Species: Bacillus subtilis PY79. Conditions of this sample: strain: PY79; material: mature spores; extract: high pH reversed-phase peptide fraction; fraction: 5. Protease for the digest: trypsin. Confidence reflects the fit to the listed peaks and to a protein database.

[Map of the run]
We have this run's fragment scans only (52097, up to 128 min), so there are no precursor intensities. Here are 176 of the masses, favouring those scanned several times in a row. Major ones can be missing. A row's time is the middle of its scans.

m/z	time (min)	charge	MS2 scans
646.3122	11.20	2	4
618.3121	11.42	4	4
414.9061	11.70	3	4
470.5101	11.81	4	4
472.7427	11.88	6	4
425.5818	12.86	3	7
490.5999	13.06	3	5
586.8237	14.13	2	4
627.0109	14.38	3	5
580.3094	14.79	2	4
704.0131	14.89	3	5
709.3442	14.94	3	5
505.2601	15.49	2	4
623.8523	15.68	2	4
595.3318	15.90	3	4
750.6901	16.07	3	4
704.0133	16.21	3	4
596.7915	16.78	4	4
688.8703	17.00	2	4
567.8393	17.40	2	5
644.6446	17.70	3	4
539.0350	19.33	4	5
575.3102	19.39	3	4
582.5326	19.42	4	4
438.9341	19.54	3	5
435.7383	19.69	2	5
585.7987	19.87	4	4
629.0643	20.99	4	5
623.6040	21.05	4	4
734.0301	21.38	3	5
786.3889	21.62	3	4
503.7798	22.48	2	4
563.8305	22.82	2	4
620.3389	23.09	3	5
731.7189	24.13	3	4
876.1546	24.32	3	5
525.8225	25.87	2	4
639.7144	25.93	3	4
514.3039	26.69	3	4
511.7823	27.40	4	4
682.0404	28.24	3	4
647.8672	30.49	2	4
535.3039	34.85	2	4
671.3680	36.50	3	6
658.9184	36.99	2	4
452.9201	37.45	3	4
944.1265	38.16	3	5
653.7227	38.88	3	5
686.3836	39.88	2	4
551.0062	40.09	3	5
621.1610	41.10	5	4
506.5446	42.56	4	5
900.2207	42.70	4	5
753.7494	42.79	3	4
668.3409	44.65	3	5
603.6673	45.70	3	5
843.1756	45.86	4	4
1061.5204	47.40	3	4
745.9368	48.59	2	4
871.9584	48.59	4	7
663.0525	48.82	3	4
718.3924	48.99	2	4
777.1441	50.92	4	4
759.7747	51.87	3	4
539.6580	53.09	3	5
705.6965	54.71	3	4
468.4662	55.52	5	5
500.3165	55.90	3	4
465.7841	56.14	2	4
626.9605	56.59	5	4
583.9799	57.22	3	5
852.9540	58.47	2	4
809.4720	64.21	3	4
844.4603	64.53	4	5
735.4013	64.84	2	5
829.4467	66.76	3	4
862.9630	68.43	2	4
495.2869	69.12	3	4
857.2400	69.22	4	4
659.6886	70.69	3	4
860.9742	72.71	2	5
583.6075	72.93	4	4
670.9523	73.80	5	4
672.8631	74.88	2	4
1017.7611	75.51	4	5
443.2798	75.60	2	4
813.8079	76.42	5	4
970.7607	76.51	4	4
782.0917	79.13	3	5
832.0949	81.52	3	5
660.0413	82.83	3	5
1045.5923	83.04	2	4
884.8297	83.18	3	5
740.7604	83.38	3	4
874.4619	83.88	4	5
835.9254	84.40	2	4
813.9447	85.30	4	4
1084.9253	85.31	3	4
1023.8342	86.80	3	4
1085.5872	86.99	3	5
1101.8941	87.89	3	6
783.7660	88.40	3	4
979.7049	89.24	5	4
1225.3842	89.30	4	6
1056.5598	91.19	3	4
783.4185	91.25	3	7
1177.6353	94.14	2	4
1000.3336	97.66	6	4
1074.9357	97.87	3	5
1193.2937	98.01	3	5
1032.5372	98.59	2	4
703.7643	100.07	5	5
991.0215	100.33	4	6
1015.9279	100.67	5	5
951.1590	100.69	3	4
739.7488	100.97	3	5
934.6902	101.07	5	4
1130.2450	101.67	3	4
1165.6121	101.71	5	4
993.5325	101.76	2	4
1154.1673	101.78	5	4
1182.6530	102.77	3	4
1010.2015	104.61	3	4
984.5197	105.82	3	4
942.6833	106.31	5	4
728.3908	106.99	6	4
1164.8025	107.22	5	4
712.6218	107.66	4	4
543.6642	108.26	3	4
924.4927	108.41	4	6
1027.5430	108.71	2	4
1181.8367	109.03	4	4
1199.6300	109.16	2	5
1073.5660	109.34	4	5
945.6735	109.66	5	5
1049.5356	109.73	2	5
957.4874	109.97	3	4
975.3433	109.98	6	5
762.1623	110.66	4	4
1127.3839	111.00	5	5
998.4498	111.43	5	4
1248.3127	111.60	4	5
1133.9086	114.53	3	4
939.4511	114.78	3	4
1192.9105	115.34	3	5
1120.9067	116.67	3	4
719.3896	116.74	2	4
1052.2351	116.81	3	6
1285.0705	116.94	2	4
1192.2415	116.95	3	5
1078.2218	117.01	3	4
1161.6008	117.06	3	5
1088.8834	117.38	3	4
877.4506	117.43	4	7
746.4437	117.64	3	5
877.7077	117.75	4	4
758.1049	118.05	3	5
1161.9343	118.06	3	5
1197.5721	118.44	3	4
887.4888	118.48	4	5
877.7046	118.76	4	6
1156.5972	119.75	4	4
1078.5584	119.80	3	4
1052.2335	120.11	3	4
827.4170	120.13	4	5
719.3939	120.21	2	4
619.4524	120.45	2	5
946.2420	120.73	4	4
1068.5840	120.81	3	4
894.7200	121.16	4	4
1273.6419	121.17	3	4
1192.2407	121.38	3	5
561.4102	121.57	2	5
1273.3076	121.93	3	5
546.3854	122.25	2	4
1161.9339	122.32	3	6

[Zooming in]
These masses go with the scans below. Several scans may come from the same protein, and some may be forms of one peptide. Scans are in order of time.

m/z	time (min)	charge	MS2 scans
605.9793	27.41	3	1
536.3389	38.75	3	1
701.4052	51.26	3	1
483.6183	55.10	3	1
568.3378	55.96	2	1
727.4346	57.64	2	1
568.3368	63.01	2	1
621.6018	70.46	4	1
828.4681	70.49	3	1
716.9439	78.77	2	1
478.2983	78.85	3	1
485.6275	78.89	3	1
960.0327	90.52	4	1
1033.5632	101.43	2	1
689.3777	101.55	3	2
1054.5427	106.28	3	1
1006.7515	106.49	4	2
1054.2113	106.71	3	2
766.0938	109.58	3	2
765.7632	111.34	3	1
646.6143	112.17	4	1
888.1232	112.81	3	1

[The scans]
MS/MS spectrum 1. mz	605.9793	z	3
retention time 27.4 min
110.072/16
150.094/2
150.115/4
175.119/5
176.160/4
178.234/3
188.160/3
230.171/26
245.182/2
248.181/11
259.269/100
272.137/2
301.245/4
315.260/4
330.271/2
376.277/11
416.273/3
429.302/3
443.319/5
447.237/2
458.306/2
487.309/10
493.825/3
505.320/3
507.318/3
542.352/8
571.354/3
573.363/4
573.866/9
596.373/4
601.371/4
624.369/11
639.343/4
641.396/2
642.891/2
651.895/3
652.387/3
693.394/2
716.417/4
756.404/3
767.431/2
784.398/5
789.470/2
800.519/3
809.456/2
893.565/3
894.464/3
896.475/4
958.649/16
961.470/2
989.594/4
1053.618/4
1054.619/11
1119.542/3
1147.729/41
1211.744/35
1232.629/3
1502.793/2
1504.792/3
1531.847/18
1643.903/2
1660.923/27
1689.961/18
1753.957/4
Best match: [TMT6plex]-VSAHC[Carbamidomethyl]HENFEK[TMT6plex]
ID confidence: 0.90
Next best: nothing close
Protein: Spore germination lipase LipC (lipC, P42969)
Assigned peaks: 376.28 = y1, 505.32 = y2, 652.39 = y3, 416.27 = b2, 487.31 = b3, 624.37 = b4, 784.40 = b5, 301.25 = a1, 596.37 = a4, 756.40 = a5, 110.07 = imm. H, 230.17 = whole tag

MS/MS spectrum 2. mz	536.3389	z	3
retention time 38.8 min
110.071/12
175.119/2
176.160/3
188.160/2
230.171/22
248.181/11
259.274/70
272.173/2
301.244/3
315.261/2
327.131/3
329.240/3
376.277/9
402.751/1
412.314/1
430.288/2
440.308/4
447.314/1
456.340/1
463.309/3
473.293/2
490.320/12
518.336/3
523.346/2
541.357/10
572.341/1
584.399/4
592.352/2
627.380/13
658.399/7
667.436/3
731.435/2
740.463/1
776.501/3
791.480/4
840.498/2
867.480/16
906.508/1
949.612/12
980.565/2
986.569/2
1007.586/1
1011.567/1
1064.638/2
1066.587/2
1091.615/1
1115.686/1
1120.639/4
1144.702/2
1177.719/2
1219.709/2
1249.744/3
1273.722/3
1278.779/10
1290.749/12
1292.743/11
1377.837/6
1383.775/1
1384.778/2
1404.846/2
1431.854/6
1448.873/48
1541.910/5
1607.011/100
Best match: [TMT6plex]-VTIDK[TMT6plex]ESK[TMT6plex]
ID confidence: 0.90
Next best: nothing close
Protein: Lon protease 2 (lon2, P42425)
Assigned peaks: 376.28 = y1, 463.31 = y2, 592.35 = y3, 949.61 = y4, 1064.64 = y5, 1177.72 = y6, 1278.78 = y7, 329.24 = b1, 430.29 = b2, 658.40 = b4, 1144.70 = b6, 301.24 = a1, 1607.01 = precursor, 230.17 = whole tag
Another precursor seems to contribute: [TMT6plex]-PLTPNDIHNK[TMT6plex], 3+, precursor 536.32. Ions: 440.31 = b2, 490.32 = y2, 541.36 = b3, 627.38 = y3, 740.46 = y4, 867.48 = b6, 980.57 = b7, 1066.59 = y7

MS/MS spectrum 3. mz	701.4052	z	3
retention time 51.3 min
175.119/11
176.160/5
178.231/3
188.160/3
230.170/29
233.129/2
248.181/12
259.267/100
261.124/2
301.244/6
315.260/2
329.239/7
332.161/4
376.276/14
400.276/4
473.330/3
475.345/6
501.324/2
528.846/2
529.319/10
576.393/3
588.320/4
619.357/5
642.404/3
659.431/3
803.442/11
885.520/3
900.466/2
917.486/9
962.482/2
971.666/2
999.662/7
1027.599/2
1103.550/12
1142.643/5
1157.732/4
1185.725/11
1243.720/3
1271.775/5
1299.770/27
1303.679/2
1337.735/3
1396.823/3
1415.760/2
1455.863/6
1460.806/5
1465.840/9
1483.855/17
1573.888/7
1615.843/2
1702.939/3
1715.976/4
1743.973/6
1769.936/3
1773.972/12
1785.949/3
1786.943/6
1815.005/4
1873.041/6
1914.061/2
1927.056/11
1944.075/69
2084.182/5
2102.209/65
Best match: [TMT6plex]-VAEIK[TMT6plex]GENPSPYAIR
ID confidence: 0.99
Next best: nothing close
Protein: Spore germination lipase LipC (lipC, P42969)
Assigned peaks: 175.12 = y1, 619.36 = y5, 803.44 = y7, 917.49 = y8, 1103.55 = y10, 1460.81 = y11, 1573.89 = y12, 1702.94 = y13, 1773.97 = y14, 329.24 = b1, 400.28 = b2, 529.32 = b3, 642.40 = b4, 999.66 = b5, 528.85 = b6^2+, 1185.73 = b7, 1299.77 = b8, 1396.82 = b9, 1483.86 = b10, 1743.97 = b12, 1815.01 = b13, 900.47 = y8-NH3, 1465.84 = b10-H2O, 301.24 = a1, 501.32 = a3, 971.67 = a5, 1157.73 = a7, 1271.78 = a8, 1455.86 = a10, 1715.98 = a12, 2102.21 = precursor, 332.16 = int(PYA), 230.17 = whole tag

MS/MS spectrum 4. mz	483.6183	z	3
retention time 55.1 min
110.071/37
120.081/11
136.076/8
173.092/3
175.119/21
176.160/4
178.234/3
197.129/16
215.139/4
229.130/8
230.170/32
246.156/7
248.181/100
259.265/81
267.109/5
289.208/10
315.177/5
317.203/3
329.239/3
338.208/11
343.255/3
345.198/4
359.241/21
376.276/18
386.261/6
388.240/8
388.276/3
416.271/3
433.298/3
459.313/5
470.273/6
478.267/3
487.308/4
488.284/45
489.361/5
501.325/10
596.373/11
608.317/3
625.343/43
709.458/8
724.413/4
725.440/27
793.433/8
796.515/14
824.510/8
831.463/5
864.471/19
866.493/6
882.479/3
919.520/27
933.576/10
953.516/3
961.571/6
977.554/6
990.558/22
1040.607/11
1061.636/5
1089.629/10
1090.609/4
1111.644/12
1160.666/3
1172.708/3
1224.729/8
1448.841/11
Best match: [TMT6plex]-ELLAS[Dehydrated]VHEIAR
ID confidence: 0.85
Next best: nothing close
Protein: Agmatinase (speB, P70999)
Assigned peaks: 175.12 = y1, 246.16 = y2, 359.24 = y3, 488.28 = y4, 625.34 = y5, 724.41 = y6, 793.43 = y7, 864.47 = y8, 977.55 = y9, 725.44 = b5, 824.51 = b6, 961.57 = b7, 1090.61 = b8, 229.13 = y2-NH3, 470.27 = y4-H2O, 608.32 = y5-NH3, 796.52 = a6, 933.58 = a7, 1448.84 = precursor, 110.07 = imm. H, 230.17 = whole tag

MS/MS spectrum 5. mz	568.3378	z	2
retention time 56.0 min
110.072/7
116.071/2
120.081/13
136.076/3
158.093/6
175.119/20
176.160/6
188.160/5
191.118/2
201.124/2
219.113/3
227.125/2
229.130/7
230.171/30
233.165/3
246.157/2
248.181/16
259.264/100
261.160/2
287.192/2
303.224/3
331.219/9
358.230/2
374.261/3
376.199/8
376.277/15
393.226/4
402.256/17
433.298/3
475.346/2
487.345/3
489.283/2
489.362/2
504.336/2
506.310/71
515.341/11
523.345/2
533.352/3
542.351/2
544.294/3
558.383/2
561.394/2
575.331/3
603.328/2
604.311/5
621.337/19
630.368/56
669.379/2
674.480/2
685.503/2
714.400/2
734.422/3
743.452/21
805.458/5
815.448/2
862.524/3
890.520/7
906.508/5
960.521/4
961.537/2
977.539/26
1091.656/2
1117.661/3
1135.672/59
Best match: [TMT6plex]-TAIN[Deamidated]IFAR
ID confidence: 0.99
Next best: nothing close
Protein: Spore germination lipase LipC (lipC, P42969)
Assigned peaks: 175.12 = y1, 246.16 = y2, 393.23 = y3, 506.31 = y4, 621.34 = y5, 734.42 = y6, 805.46 = y7, 331.22 = b1, 402.26 = b2, 515.34 = b3, 630.37 = b4, 743.45 = b5, 890.52 = b6, 158.09 = y1-NH3, 229.13 = y2-NH3, 376.20 = y3-NH3, 489.28 = y4-NH3, 604.31 = y5-NH3, 303.22 = a1, 374.26 = a2, 487.35 = a3, 862.52 = a6, 1135.67 = precursor, 191.12 = int(FA-CO), 219.11 = int(FA), 233.17 = int(IF-CO), 261.16 = int(IF), 120.08 = imm. F, 230.17 = whole tag

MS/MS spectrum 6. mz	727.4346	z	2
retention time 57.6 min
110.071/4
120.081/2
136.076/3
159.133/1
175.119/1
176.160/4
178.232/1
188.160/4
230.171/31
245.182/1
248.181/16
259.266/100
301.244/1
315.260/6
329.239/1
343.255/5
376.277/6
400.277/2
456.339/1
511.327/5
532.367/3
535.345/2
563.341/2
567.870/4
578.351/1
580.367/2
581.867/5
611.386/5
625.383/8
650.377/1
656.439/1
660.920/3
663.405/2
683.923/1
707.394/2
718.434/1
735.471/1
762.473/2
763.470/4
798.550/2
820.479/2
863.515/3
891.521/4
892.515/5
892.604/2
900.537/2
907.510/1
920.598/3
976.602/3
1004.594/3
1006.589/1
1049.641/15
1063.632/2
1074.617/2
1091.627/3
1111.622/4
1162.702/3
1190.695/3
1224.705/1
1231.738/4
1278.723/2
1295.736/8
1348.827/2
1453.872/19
Best match: [TMT6plex]-LGYK[TMT6plex]ELSVS
ID confidence: 0.99
Next best: nothing close
Protein: Spore germination lipase LipC (lipC, P42969)
Assigned peaks: 1111.62 = y8, 343.26 = b1, 400.28 = b2, 563.34 = b3, 920.60 = b4, 1049.64 = b5, 581.87 = b6^2+, 625.38 = b7^2+, 1348.83 = b8, 1231.74 = b7-H2O, 315.26 = a1, 535.35 = a3, 892.60 = a4, 718.43 = precursor-H2O^2+, 1453.87 = precursor, 578.35 = int(GYK[TMT6plex]), 707.39 = int(GYK[TMT6plex]E), 136.08 = imm. Y, 230.17 = whole tag

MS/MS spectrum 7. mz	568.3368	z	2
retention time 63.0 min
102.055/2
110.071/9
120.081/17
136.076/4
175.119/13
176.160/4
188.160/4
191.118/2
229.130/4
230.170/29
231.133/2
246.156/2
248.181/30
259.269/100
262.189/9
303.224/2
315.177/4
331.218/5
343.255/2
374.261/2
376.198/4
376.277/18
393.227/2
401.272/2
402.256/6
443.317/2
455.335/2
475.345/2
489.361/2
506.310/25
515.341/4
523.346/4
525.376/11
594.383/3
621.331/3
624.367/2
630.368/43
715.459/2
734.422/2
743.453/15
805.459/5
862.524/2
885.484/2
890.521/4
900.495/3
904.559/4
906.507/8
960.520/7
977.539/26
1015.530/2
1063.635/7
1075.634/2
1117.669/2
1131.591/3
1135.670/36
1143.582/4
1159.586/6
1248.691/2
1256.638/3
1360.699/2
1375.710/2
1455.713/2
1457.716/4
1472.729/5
Same precursor as scan 5, but 7 min later. The peaks in common include that scan's b6, y1, y2, y3, y4, y5, y6 and y7.
Best match: [TMT6plex]-TAIN[Deamidated]IFAR
ID confidence: 0.99
Next best: nothing close
Protein: Spore germination lipase LipC (lipC, P42969)
Assigned peaks: 175.12 = y1, 246.16 = y2, 393.23 = y3, 506.31 = y4, 621.33 = y5, 734.42 = y6, 805.46 = y7, 331.22 = b1, 402.26 = b2, 515.34 = b3, 630.37 = b4, 743.45 = b5, 890.52 = b6, 229.13 = y2-NH3, 376.20 = y3-NH3, 303.22 = a1, 374.26 = a2, 715.46 = a5, 862.52 = a6, 1135.67 = precursor, 120.08 = imm. F, 230.17 = whole tag

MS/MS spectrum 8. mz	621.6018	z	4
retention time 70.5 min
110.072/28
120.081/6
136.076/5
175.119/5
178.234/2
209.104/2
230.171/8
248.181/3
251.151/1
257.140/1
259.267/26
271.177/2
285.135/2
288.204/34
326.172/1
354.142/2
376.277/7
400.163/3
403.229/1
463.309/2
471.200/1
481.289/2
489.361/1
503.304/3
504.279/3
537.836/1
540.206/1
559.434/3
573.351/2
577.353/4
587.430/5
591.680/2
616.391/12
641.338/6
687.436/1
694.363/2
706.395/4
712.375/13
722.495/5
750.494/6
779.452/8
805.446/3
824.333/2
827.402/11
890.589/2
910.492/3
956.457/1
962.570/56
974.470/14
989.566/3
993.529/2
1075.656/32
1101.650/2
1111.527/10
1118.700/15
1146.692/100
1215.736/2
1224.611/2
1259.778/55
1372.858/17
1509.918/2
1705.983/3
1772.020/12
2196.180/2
Best match: [TMT6plex]-K[TMT6plex]YPDLAIIHFDAHTDLR
ID confidence: 0.99
Next best: nothing close
Protein: Agmatinase (speB, P70999)
Assigned peaks: 175.12 = y1, 288.20 = y2, 403.23 = y3, 504.28 = y4, 641.34 = y5, 712.38 = y6, 827.40 = y7, 974.47 = y8, 1111.53 = y9, 1224.61 = y10, 587.43 = b1, 750.49 = b2, 962.57 = b4, 1075.66 = b5, 1146.69 = b6, 1259.78 = b7, 1372.86 = b8, 1509.92 = b9, 1772.02 = b11, 2196.18 = b15, 271.18 = y2-NH3, 694.36 = y6-H2O, 956.46 = y8-H2O, 559.43 = a1, 722.50 = a2, 1118.70 = a6, 209.10 = int(AH), 251.15 = int(IH), 257.14 = int(HF-CO), 285.14 = int(HF), 326.17 = int(PDL), 354.14 = int(HTD), 400.16 = int(HFD), 471.20 = int(HFDA), 110.07 = imm. H, 120.08 = imm. F, 136.08 = imm. Y, 230.17 = whole tag
Another precursor seems to contribute: [TMT6plex]-TATIYMTFENSK[TMT6plex], 3+, precursor 622.00. Ions: 376.28 = y1, 463.31 = y2, 503.30 = b3, 577.35 = y3, 616.39 = b4, 706.40 = y4, 779.45 = b5, 910.49 = b6

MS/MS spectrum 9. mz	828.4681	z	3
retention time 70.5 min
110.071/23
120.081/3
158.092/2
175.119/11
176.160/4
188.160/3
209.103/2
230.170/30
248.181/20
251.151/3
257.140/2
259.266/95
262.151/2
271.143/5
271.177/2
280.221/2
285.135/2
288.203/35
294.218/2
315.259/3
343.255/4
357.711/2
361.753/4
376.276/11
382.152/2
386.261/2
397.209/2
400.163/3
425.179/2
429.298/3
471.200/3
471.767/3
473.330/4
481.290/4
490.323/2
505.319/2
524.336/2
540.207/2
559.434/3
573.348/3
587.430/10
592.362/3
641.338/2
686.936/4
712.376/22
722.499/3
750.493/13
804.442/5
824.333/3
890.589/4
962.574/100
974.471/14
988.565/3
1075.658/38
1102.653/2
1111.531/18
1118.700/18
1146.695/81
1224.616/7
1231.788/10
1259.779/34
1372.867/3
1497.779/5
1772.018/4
Same neutral mass as scan 8, at another charge and at about the same time. Shared peaks include that scan's b11, y1, y2, y5, y6, y8, y9 and y10.
Best match: [TMT6plex]-K[TMT6plex]YPDLAIIHFDAHTDLR
ID confidence: 0.99
Next best: nothing close
Protein: Agmatinase (speB, P70999)
Assigned peaks: 175.12 = y1, 288.20 = y2, 641.34 = y5, 712.38 = y6, 974.47 = y8, 1111.53 = y9, 1224.62 = y10, 587.43 = b1, 294.22 = b1^2+, 750.49 = b2, 962.57 = b4, 1075.66 = b5, 1146.70 = b6, 1259.78 = b7, 1372.87 = b8, 686.94 = b8^2+, 1772.02 = b11, 158.09 = y1-NH3, 271.18 = y2-NH3, 559.43 = a1, 722.50 = a2, 1118.70 = a6, 1231.79 = a7, 209.10 = int(AH), 251.15 = int(IH), 257.14 = int(HF-CO), 285.14 = int(HF), 397.21 = int(PDLA), 400.16 = int(HFD), 425.18 = int(DAHT), 471.20 = int(HFDA), 110.07 = imm. H, 120.08 = imm. F, 230.17 = whole tag

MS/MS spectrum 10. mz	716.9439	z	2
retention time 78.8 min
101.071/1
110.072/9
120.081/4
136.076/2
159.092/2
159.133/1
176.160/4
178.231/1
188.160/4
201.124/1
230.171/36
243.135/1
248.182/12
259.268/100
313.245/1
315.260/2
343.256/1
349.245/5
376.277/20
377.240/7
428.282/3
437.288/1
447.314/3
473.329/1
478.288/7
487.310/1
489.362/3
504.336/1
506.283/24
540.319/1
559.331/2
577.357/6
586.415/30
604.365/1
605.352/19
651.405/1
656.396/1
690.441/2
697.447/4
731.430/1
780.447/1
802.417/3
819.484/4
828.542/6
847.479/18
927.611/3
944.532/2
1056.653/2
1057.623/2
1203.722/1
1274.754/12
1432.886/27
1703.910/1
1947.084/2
Best match: [TMT6plex]-FEVLEPLK[TMT6plex]
ID confidence: 0.99
Next best: nothing close
Protein: Agmatinase (speB, P70999)
Assigned peaks: 376.28 = y1, 489.36 = y2, 586.42 = y3, 828.54 = y5, 927.61 = y6, 1056.65 = y7, 377.24 = b1, 506.28 = b2, 605.35 = b3, 847.48 = b5, 944.53 = b6, 1057.62 = b7, 697.45 = y4-H2O, 349.25 = a1, 478.29 = a2, 577.36 = a3, 819.48 = a5, 1432.89 = precursor, 120.08 = imm. F, 230.17 = whole tag

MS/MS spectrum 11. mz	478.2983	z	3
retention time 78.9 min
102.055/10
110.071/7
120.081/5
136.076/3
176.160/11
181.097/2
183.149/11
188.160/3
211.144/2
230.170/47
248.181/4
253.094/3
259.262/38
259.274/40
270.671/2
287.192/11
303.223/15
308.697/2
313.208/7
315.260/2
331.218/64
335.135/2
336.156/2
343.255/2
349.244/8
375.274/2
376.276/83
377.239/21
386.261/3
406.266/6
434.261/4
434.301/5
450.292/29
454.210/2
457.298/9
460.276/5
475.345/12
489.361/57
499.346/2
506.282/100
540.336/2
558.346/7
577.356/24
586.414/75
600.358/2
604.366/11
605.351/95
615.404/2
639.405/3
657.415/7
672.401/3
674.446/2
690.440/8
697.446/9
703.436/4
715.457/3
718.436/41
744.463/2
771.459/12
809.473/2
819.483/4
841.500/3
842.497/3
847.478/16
The same neutral mass as scan 10, in a different charge state and at about the same time. Recurring here: that scan's b1, b2, b3, b5, y1, y2 and y3.
Best match: [TMT6plex]-FEVLEPLK[TMT6plex]
ID confidence: 0.99
Next best: nothing close
Protein: Agmatinase (speB, P70999)
Assigned peaks: 376.28 = y1, 489.36 = y2, 586.41 = y3, 715.46 = y4, 377.24 = b1, 506.28 = b2, 605.35 = b3, 718.44 = b4, 847.48 = b5, 697.45 = y4-H2O, 349.24 = a1, 577.36 = a3, 690.44 = a4, 819.48 = a5, 183.15 = int(PL-CO), 211.14 = int(PL), 102.06 = imm. E, 120.08 = imm. F, 230.17 = whole tag

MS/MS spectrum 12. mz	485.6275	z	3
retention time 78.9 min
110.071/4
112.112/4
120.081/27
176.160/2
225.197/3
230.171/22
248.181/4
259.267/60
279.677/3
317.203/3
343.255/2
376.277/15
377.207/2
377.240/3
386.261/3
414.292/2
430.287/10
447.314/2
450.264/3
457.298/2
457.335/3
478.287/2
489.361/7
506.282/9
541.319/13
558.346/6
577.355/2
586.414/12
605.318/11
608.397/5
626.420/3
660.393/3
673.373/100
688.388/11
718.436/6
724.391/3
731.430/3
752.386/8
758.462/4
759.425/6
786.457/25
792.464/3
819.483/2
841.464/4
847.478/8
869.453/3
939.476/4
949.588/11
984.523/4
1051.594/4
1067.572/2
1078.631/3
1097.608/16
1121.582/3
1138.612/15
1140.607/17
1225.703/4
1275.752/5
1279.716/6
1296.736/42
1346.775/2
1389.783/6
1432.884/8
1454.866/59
Compared with scan 10, this peptide measures about 21.99 Da heavier. The peaks in common include scan 10's b1, b2, y1, y2 and y3. Shifted by that mass: that scan's b5 to 869.45, y6 to 949.59, y7 to 1078.63.
Best match: [TMT6plex]-FEVLEPLK[TMT6plex] and a sodium ion in place of a proton (+21.982 Da), position not fixed by the fragments
ID confidence: 0.75
Next best: nothing close
Protein: Agmatinase (speB, P70999), if the peptide is right
Assigned peaks: 376.28 = y1, 489.36 = y2, 586.41 = y3, 949.59 = y6, 317.20 = y6^3+, 1078.63 = y7, 377.24 = b1, 506.28 = b2, 718.44 = b4, 869.45 = b5, 478.29 = a2, 577.36 = a3, 841.46 = a5, 1454.87 = precursor, 120.08 = imm. F, 230.17 = whole tag

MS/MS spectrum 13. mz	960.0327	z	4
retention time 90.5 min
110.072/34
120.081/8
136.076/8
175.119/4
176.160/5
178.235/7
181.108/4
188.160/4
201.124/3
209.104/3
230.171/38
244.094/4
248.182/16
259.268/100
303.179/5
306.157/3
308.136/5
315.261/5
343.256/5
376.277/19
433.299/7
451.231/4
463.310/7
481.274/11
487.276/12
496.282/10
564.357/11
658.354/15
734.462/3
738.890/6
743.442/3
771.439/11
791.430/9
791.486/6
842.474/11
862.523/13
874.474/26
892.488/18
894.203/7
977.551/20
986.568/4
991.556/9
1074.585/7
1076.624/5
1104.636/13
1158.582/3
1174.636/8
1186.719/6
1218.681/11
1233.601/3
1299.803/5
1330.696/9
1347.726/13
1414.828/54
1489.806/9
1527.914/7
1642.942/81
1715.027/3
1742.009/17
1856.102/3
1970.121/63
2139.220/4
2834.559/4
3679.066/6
Best match: [TMT6plex]-LAGRPVYVTIDIDVLDPAHAPGTGTVDAGGITSK[TMT6plex] picked at isotope +2
ID confidence: 0.99
Next best: nothing close
Protein: Agmatinase (speB, P70999)
Assigned peaks: 376.28 = y1, 463.31 = y2, 564.36 = y3, 734.46 = y5, 791.49 = y6, 862.52 = y7, 977.55 = y8, 1076.62 = y9, 1489.81 = y14, 343.26 = b1, 1186.72 = b9, 1299.80 = b10, 1414.83 = b11, 1527.91 = b12, 1642.94 = b13, 1742.01 = b14, 1970.12 = b16, 315.26 = a1, 181.11 = int(AH-CO), 201.12 = int(VT), 209.10 = int(AH), 244.09 = int(DAG), 306.16 = int(PAH), 110.07 = imm. H, 136.08 = imm. Y, 230.17 = whole tag

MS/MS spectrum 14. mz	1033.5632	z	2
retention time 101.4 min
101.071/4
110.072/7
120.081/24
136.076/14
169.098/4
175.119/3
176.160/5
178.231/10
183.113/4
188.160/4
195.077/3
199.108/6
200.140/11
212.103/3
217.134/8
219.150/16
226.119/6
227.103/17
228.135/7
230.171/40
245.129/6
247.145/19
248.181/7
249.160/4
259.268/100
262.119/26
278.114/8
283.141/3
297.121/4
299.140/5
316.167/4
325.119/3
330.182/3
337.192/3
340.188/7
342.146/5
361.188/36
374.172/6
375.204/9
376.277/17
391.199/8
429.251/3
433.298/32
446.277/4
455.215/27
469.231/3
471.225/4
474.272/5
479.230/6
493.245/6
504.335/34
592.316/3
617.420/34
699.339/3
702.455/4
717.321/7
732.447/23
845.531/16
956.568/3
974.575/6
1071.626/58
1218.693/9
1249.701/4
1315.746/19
Best match: VFNLYNPFPEIDIAGK[TMT6plex]
ID confidence: 0.99
Next best: nothing close
Protein: Spore germination lipase LipC (lipC, P42969)
Assigned peaks: 376.28 = y1, 433.30 = y2, 504.34 = y3, 617.42 = y4, 732.45 = y5, 845.53 = y6, 974.58 = y7, 1071.63 = y8, 1218.69 = y9, 1315.75 = y10, 247.15 = b2, 361.19 = b3, 474.27 = b4, 956.57 = y7-H2O, 219.15 = a2, 446.28 = a4, 199.11 = int(PE-CO), 200.14 = int(NL-CO), 212.10 = int(NP), 217.13 = int(PF-CO), 227.10 = int(PE), 228.14 = int(NL), 245.13 = int(PF), 262.12 = int(FN), 278.11 = int(YN), 340.19 = int(PEI), 374.17 = int(FPE), 375.20 = int(FNL), 391.20 = int(NLY), 455.22 = int(PEID), 471.23 = int(PFPE), 699.34 = int(PFPEID), 120.08 = imm. F, 136.08 = imm. Y, 230.17 = whole tag

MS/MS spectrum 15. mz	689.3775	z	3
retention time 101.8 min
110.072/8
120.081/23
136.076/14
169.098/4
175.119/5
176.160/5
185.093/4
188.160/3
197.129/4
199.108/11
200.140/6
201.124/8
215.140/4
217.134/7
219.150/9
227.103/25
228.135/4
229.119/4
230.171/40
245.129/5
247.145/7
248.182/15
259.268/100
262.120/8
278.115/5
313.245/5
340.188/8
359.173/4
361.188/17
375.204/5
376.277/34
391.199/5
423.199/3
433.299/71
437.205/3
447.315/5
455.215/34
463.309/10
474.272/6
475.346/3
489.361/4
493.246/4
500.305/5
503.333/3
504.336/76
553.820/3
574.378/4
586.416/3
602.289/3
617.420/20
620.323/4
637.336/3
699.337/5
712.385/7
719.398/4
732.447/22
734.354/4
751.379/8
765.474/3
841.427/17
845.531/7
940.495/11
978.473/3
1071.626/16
Same neutral mass as scan 14, in a different charge state and at about the same time. Shared peaks include scan 14's b4, y1, y2, y3, y4, y5, y6 and y8.
Best match: VFNLYNPFPEIDIAGK[TMT6plex]
ID confidence: 0.99
Next best: nothing close
Protein: Spore germination lipase LipC (lipC, P42969)
Assigned peaks: 376.28 = y1, 433.30 = y2, 504.34 = y3, 617.42 = y4, 732.45 = y5, 845.53 = y6, 1071.63 = y8, 247.15 = b2, 361.19 = b3, 474.27 = b4, 637.34 = b5, 751.38 = b6, 734.35 = b6-NH3, 978.47 = b8-NH3, 219.15 = a2, 199.11 = int(PE-CO), 200.14 = int(NL-CO), 201.12 = int(ID-CO), 217.13 = int(PF-CO), 227.10 = int(PE), 228.14 = int(NL), 229.12 = int(ID), 245.13 = int(PF), 262.12 = int(FN), 278.12 = int(YN), 340.19 = int(PEI), 359.17 = int(NPF), 375.20 = int(FNL), 391.20 = int(NLY), 455.22 = int(PEID), 699.34 = int(PFPEID), 120.08 = imm. F, 136.08 = imm. Y, 230.17 = whole tag

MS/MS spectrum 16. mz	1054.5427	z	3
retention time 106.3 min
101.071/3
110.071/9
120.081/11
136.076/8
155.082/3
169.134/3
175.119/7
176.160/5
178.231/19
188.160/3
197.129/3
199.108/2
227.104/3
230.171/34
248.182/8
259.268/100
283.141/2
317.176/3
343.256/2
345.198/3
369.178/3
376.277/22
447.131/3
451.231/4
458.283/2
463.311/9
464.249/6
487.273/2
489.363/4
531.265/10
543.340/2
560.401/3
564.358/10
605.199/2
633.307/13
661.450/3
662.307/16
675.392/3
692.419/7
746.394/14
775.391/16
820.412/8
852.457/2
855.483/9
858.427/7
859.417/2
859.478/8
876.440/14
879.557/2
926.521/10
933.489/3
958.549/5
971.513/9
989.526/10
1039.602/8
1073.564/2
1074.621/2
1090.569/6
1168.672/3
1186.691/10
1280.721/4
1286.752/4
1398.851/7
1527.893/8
Best match: [TMT6plex]-DADMITITGC[Carbamidomethyl]GNDLIDSVLAYQTSK[TMT6plex] picked at isotope +2
ID confidence: 0.95
Next best: nothing close
Protein: Spore germination lipase LipC (lipC, P42969)
Assigned peaks: 376.28 = y1, 463.31 = y2, 564.36 = y3, 692.42 = y4, 855.48 = y5, 926.52 = y6, 1039.60 = y7, 345.20 = b1, 531.27 = b3, 662.31 = b4, 775.39 = b5, 876.44 = b6, 989.53 = b7, 1090.57 = b8, 675.39 = y4-NH3, 858.43 = b6-H2O, 971.51 = b7-H2O, 447.13 = int(C[Carbamidomethyl]GND), 101.07 = imm. Q, 136.08 = imm. Y, 230.17 = whole tag

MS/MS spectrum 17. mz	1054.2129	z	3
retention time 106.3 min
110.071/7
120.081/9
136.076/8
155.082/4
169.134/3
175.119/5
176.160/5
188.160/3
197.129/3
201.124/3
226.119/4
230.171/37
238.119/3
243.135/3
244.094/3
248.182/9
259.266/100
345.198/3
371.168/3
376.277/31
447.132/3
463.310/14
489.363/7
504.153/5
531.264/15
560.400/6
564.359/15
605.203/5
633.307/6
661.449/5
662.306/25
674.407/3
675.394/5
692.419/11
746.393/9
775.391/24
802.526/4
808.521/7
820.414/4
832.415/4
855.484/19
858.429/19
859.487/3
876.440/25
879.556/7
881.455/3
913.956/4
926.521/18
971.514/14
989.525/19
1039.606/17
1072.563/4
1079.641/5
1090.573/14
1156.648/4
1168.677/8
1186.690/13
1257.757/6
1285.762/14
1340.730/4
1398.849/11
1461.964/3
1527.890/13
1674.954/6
Best match: [TMT6plex]-DADMITITGC[Carbamidomethyl]GNDLIDSVLAYQTSK[TMT6plex] picked at isotope +1
ID confidence: 0.85
Next best: nothing close
Protein: Spore germination lipase LipC (lipC, P42969)
Assigned peaks: 376.28 = y1, 463.31 = y2, 564.36 = y3, 692.42 = y4, 855.48 = y5, 926.52 = y6, 1039.61 = y7, 1340.73 = y10, 345.20 = b1, 531.26 = b3, 662.31 = b4, 775.39 = b5, 876.44 = b6, 989.53 = b7, 1090.57 = b8, 674.41 = y4-H2O, 675.39 = y4-NH3, 858.43 = b6-H2O, 971.51 = b7-H2O, 1072.56 = b8-H2O, 447.13 = int(C[Carbamidomethyl]GND), 136.08 = imm. Y, 230.17 = whole tag

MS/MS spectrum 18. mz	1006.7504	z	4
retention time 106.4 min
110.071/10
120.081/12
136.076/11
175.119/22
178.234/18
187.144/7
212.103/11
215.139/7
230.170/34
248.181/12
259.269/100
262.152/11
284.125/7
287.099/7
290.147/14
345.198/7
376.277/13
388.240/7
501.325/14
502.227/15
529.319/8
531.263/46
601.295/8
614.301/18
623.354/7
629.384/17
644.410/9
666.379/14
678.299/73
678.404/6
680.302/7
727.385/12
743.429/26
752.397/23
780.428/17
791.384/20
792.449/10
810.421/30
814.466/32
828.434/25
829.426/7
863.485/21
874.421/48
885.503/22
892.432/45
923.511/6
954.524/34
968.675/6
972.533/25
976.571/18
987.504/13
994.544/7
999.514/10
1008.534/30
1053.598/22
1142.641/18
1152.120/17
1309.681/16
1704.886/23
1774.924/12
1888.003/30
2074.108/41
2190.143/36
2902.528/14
Best match: [TMT6plex]-DADM[Oxidation]ITITGC[Carbamidomethyl]GNDLIDSVLAYQTSK[TMT6plex]DETIFSR
ID confidence: 0.90
Next best: nothing close
Protein: Spore germination lipase LipC (lipC, P42969)
Assigned peaks: 175.12 = y1, 262.15 = y2, 623.35 = y5, 752.40 = y6, 1774.92 = y13, 1888.00 = y14, 2074.11 = y16, 345.20 = b1, 531.26 = b3, 678.30 = b4, 791.38 = b5, 892.43 = b6, 614.30 = b4-CH4SO, 727.39 = b5-CH4SO, 828.43 = b6-CH4SO, 874.42 = b6-H2O, 987.50 = b7-H2O, 388.24 = a2, 287.10 = int(GND), 120.08 = imm. F, 136.08 = imm. Y, 230.17 = whole tag

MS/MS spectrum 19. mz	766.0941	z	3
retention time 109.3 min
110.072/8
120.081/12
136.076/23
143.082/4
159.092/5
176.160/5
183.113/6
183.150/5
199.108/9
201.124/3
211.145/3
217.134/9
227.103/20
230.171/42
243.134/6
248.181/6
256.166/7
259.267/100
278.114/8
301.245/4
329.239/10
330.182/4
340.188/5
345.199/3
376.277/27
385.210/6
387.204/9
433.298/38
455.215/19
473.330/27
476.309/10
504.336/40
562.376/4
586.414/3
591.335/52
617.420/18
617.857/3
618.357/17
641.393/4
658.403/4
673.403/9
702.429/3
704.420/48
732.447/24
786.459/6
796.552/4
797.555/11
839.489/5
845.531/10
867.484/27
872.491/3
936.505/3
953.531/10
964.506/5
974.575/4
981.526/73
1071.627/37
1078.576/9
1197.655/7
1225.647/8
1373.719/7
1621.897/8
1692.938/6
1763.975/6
Against scan 14, this peptide measures about 230.15 Da heavier. The peaks in common include that scan's y1, y2, y3, y4, y5, y6, y7 and y8. Moved by the same mass: scan 14's b3 to 591.34, b4 to 704.42.
Best match: [TMT6plex]-VFN[Deamidated]LYNPFPEIDIAGK[TMT6plex]
ID confidence: 0.99
Next best: nothing close
Protein: Spore germination lipase LipC (lipC, P42969)
Assigned peaks: 376.28 = y1, 433.30 = y2, 504.34 = y3, 617.42 = y4, 732.45 = y5, 845.53 = y6, 974.58 = y7, 1071.63 = y8, 329.24 = b1, 476.31 = b2, 591.34 = b3, 704.42 = b4, 867.48 = b5, 981.53 = b6, 1078.58 = b7, 1225.65 = b8, 964.51 = b6-NH3, 301.25 = a1, 839.49 = a5, 953.53 = a6, 1197.66 = a8, 199.11 = int(PE-CO), 227.10 = int(PE), 243.13 = int(EI), 278.11 = int(YN), 340.19 = int(PEI), 455.22 = int(PEID), 120.08 = imm. F, 136.08 = imm. Y, 230.17 = whole tag

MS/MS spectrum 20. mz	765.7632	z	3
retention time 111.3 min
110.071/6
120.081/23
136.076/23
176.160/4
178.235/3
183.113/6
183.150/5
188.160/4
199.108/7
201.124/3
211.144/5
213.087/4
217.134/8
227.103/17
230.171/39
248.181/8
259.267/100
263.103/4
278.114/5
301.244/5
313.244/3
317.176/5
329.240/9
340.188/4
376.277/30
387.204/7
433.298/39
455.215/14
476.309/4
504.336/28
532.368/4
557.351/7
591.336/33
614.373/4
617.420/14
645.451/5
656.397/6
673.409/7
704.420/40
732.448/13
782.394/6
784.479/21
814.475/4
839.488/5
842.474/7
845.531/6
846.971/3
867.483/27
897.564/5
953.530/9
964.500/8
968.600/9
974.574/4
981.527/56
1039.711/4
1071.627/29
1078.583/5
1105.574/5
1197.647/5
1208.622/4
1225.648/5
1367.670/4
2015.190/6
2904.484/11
Against scan 14, this peptide measures about 229.16 Da heavier. The peaks in common include that scan's y1, y2, y3, y4, y5, y6, y7 and y8. Shifted by that mass: scan 14's b2 to 476.31.
Best match: [TMT6plex]-VFNLYNPFPEIDIAGK[TMT6plex]
ID confidence: 0.99
Next best: nothing close
Protein: Spore germination lipase LipC (lipC, P42969)
Assigned peaks: 376.28 = y1, 433.30 = y2, 504.34 = y3, 617.42 = y4, 732.45 = y5, 845.53 = y6, 974.57 = y7, 1071.63 = y8, 329.24 = b1, 476.31 = b2, 301.24 = a1, 340.19 = int(PEI), 455.22 = int(PEID), 120.08 = imm. F, 136.08 = imm. Y, 230.17 = whole tag

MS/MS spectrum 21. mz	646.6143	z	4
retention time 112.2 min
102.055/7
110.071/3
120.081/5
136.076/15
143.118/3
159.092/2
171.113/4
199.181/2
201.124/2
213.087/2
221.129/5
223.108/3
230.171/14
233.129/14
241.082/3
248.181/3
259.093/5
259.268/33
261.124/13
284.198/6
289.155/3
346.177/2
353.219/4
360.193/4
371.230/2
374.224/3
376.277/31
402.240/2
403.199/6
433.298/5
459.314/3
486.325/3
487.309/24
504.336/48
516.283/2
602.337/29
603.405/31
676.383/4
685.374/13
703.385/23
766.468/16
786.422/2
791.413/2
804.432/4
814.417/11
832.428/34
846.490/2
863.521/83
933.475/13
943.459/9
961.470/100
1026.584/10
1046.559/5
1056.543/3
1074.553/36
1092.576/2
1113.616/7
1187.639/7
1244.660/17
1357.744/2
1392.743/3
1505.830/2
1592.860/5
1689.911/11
Best match: [TMT6plex]-SGLN[Deamidated]TEEILGLLSYPYVQK[TMT6plex]
ID confidence: 0.98
Next best: nothing close
Protein: Spore germination lipase LipC (lipC, P42969)
Assigned peaks: 376.28 = y1, 504.34 = y2, 603.41 = y3, 766.47 = y4, 863.52 = y5, 1026.58 = y6, 1113.62 = y7, 374.22 = b2, 487.31 = b3, 602.34 = b4, 703.39 = b5, 832.43 = b6, 961.47 = b7, 1074.55 = b8, 1187.64 = b9, 1244.66 = b10, 1357.74 = b11, 486.33 = y2-H2O, 846.49 = y5-NH3, 685.37 = b5-H2O, 814.42 = b6-H2O, 943.46 = b7-H2O, 1056.54 = b8-H2O, 459.31 = a3, 804.43 = a6, 933.48 = a7, 1046.56 = a8, 143.12 = int(GL-CO), 171.11 = int(GL), 201.12 = int(LS), 233.13 = int(YP-CO), 241.08 = int(EE-H2O), 259.09 = int(EE), 261.12 = int(YP), 284.20 = int(ILG), 360.19 = int(PYV), 371.23 = int(GLLS), 102.06 = imm. E, 136.08 = imm. Y, 230.17 = whole tag

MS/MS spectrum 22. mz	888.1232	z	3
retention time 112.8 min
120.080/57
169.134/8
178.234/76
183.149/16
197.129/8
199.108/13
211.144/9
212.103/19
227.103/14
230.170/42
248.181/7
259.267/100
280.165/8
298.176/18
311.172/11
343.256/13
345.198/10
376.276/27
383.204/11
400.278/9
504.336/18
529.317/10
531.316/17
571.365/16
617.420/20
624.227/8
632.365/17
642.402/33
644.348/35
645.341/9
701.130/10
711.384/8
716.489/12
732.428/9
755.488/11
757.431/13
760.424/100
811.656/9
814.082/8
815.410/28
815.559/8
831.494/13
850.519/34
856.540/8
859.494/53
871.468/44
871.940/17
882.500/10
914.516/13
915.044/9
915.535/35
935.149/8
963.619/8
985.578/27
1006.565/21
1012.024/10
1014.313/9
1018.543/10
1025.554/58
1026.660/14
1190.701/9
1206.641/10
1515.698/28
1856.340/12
Best match: [TMT6plex]-DLADLNFFDAGDIPLPFGNPQR picked at isotope +1
ID confidence: 0.90
Next best: nothing close
Protein: Agmatinase (speB, P70999)
Assigned peaks: 815.41 = y7, 1025.55 = y9, 345.20 = b1, 529.32 = b3, 644.35 = b4, 757.43 = b5, 871.47 = b6, 1018.54 = b7, 383.20 = y3-NH3, 120.08 = imm. F, 230.17 = whole tag

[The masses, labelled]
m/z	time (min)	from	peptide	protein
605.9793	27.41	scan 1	[TMT6plex]-VSAHC[Carbamidomethyl]HENFEK[TMT6plex]	lipC
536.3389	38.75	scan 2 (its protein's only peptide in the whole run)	[TMT6plex]-VTIDK[TMT6plex]ESK[TMT6plex]	lon2 (rests on one peptide)
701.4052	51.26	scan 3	[TMT6plex]-VAEIK[TMT6plex]GENPSPYAIR	lipC
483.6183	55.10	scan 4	[TMT6plex]-ELLAS[Dehydrated]VHEIAR	speB
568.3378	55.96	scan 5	[TMT6plex]-TAIN[Deamidated]IFAR	lipC
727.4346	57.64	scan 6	[TMT6plex]-LGYK[TMT6plex]ELSVS	lipC
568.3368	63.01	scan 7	[TMT6plex]-TAIN[Deamidated]IFAR	lipC
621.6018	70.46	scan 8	[TMT6plex]-K[TMT6plex]YPDLAIIHFDAHTDLR	speB
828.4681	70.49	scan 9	[TMT6plex]-K[TMT6plex]YPDLAIIHFDAHTDLR	speB
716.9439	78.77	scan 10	[TMT6plex]-FEVLEPLK[TMT6plex]	speB
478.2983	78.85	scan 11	[TMT6plex]-FEVLEPLK[TMT6plex]	speB
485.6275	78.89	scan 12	[TMT6plex]-FEVLEPLK[TMT6plex] and a sodium ion in place of a proton (+21.982 Da), position not fixed by the fragments (uncertain)	speB, if the peptide is right
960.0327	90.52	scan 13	[TMT6plex]-LAGRPVYVTIDIDVLDPAHAPGTGTVDAGGITSK[TMT6plex] picked at isotope +2	speB
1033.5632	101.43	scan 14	VFNLYNPFPEIDIAGK[TMT6plex]	lipC
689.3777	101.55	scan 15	VFNLYNPFPEIDIAGK[TMT6plex]	lipC
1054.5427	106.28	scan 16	[TMT6plex]-DADMITITGC[Carbamidomethyl]GNDLIDSVLAYQTSK[TMT6plex] picked at isotope +2	lipC
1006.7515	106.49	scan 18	[TMT6plex]-DADM[Oxidation]ITITGC[Carbamidomethyl]GNDLIDSVLAYQTSK[TMT6plex]DETIFSR	lipC
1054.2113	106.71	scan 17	[TMT6plex]-DADMITITGC[Carbamidomethyl]GNDLIDSVLAYQTSK[TMT6plex] picked at isotope +1	lipC
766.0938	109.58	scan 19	[TMT6plex]-VFN[Deamidated]LYNPFPEIDIAGK[TMT6plex]	lipC
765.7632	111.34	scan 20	[TMT6plex]-VFNLYNPFPEIDIAGK[TMT6plex]	lipC
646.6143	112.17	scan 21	[TMT6plex]-SGLN[Deamidated]TEEILGLLSYPYVQK[TMT6plex]	lipC
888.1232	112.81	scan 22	[TMT6plex]-DLADLNFFDAGDIPLPFGNPQR picked at isotope +1	speB

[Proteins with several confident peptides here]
- Scans 1, 3, 5, 6, 7, 14, 15, 16, 17, 18, 19, 20 and 21: 8 peptides of Spore germination lipase LipC (lipC, P42969). These scans cover residues 41-67, 71-113, 118-148 and 205-213 of its 213 residues.
- Scans 4, 8, 9, 10, 11, 13 and 22: 5 peptides of Agmatinase (speB, P70999). These scans cover residues 65-86, 125-141, 193-200 and 206-250 of its 290 residues. Scan 12 may belong here too.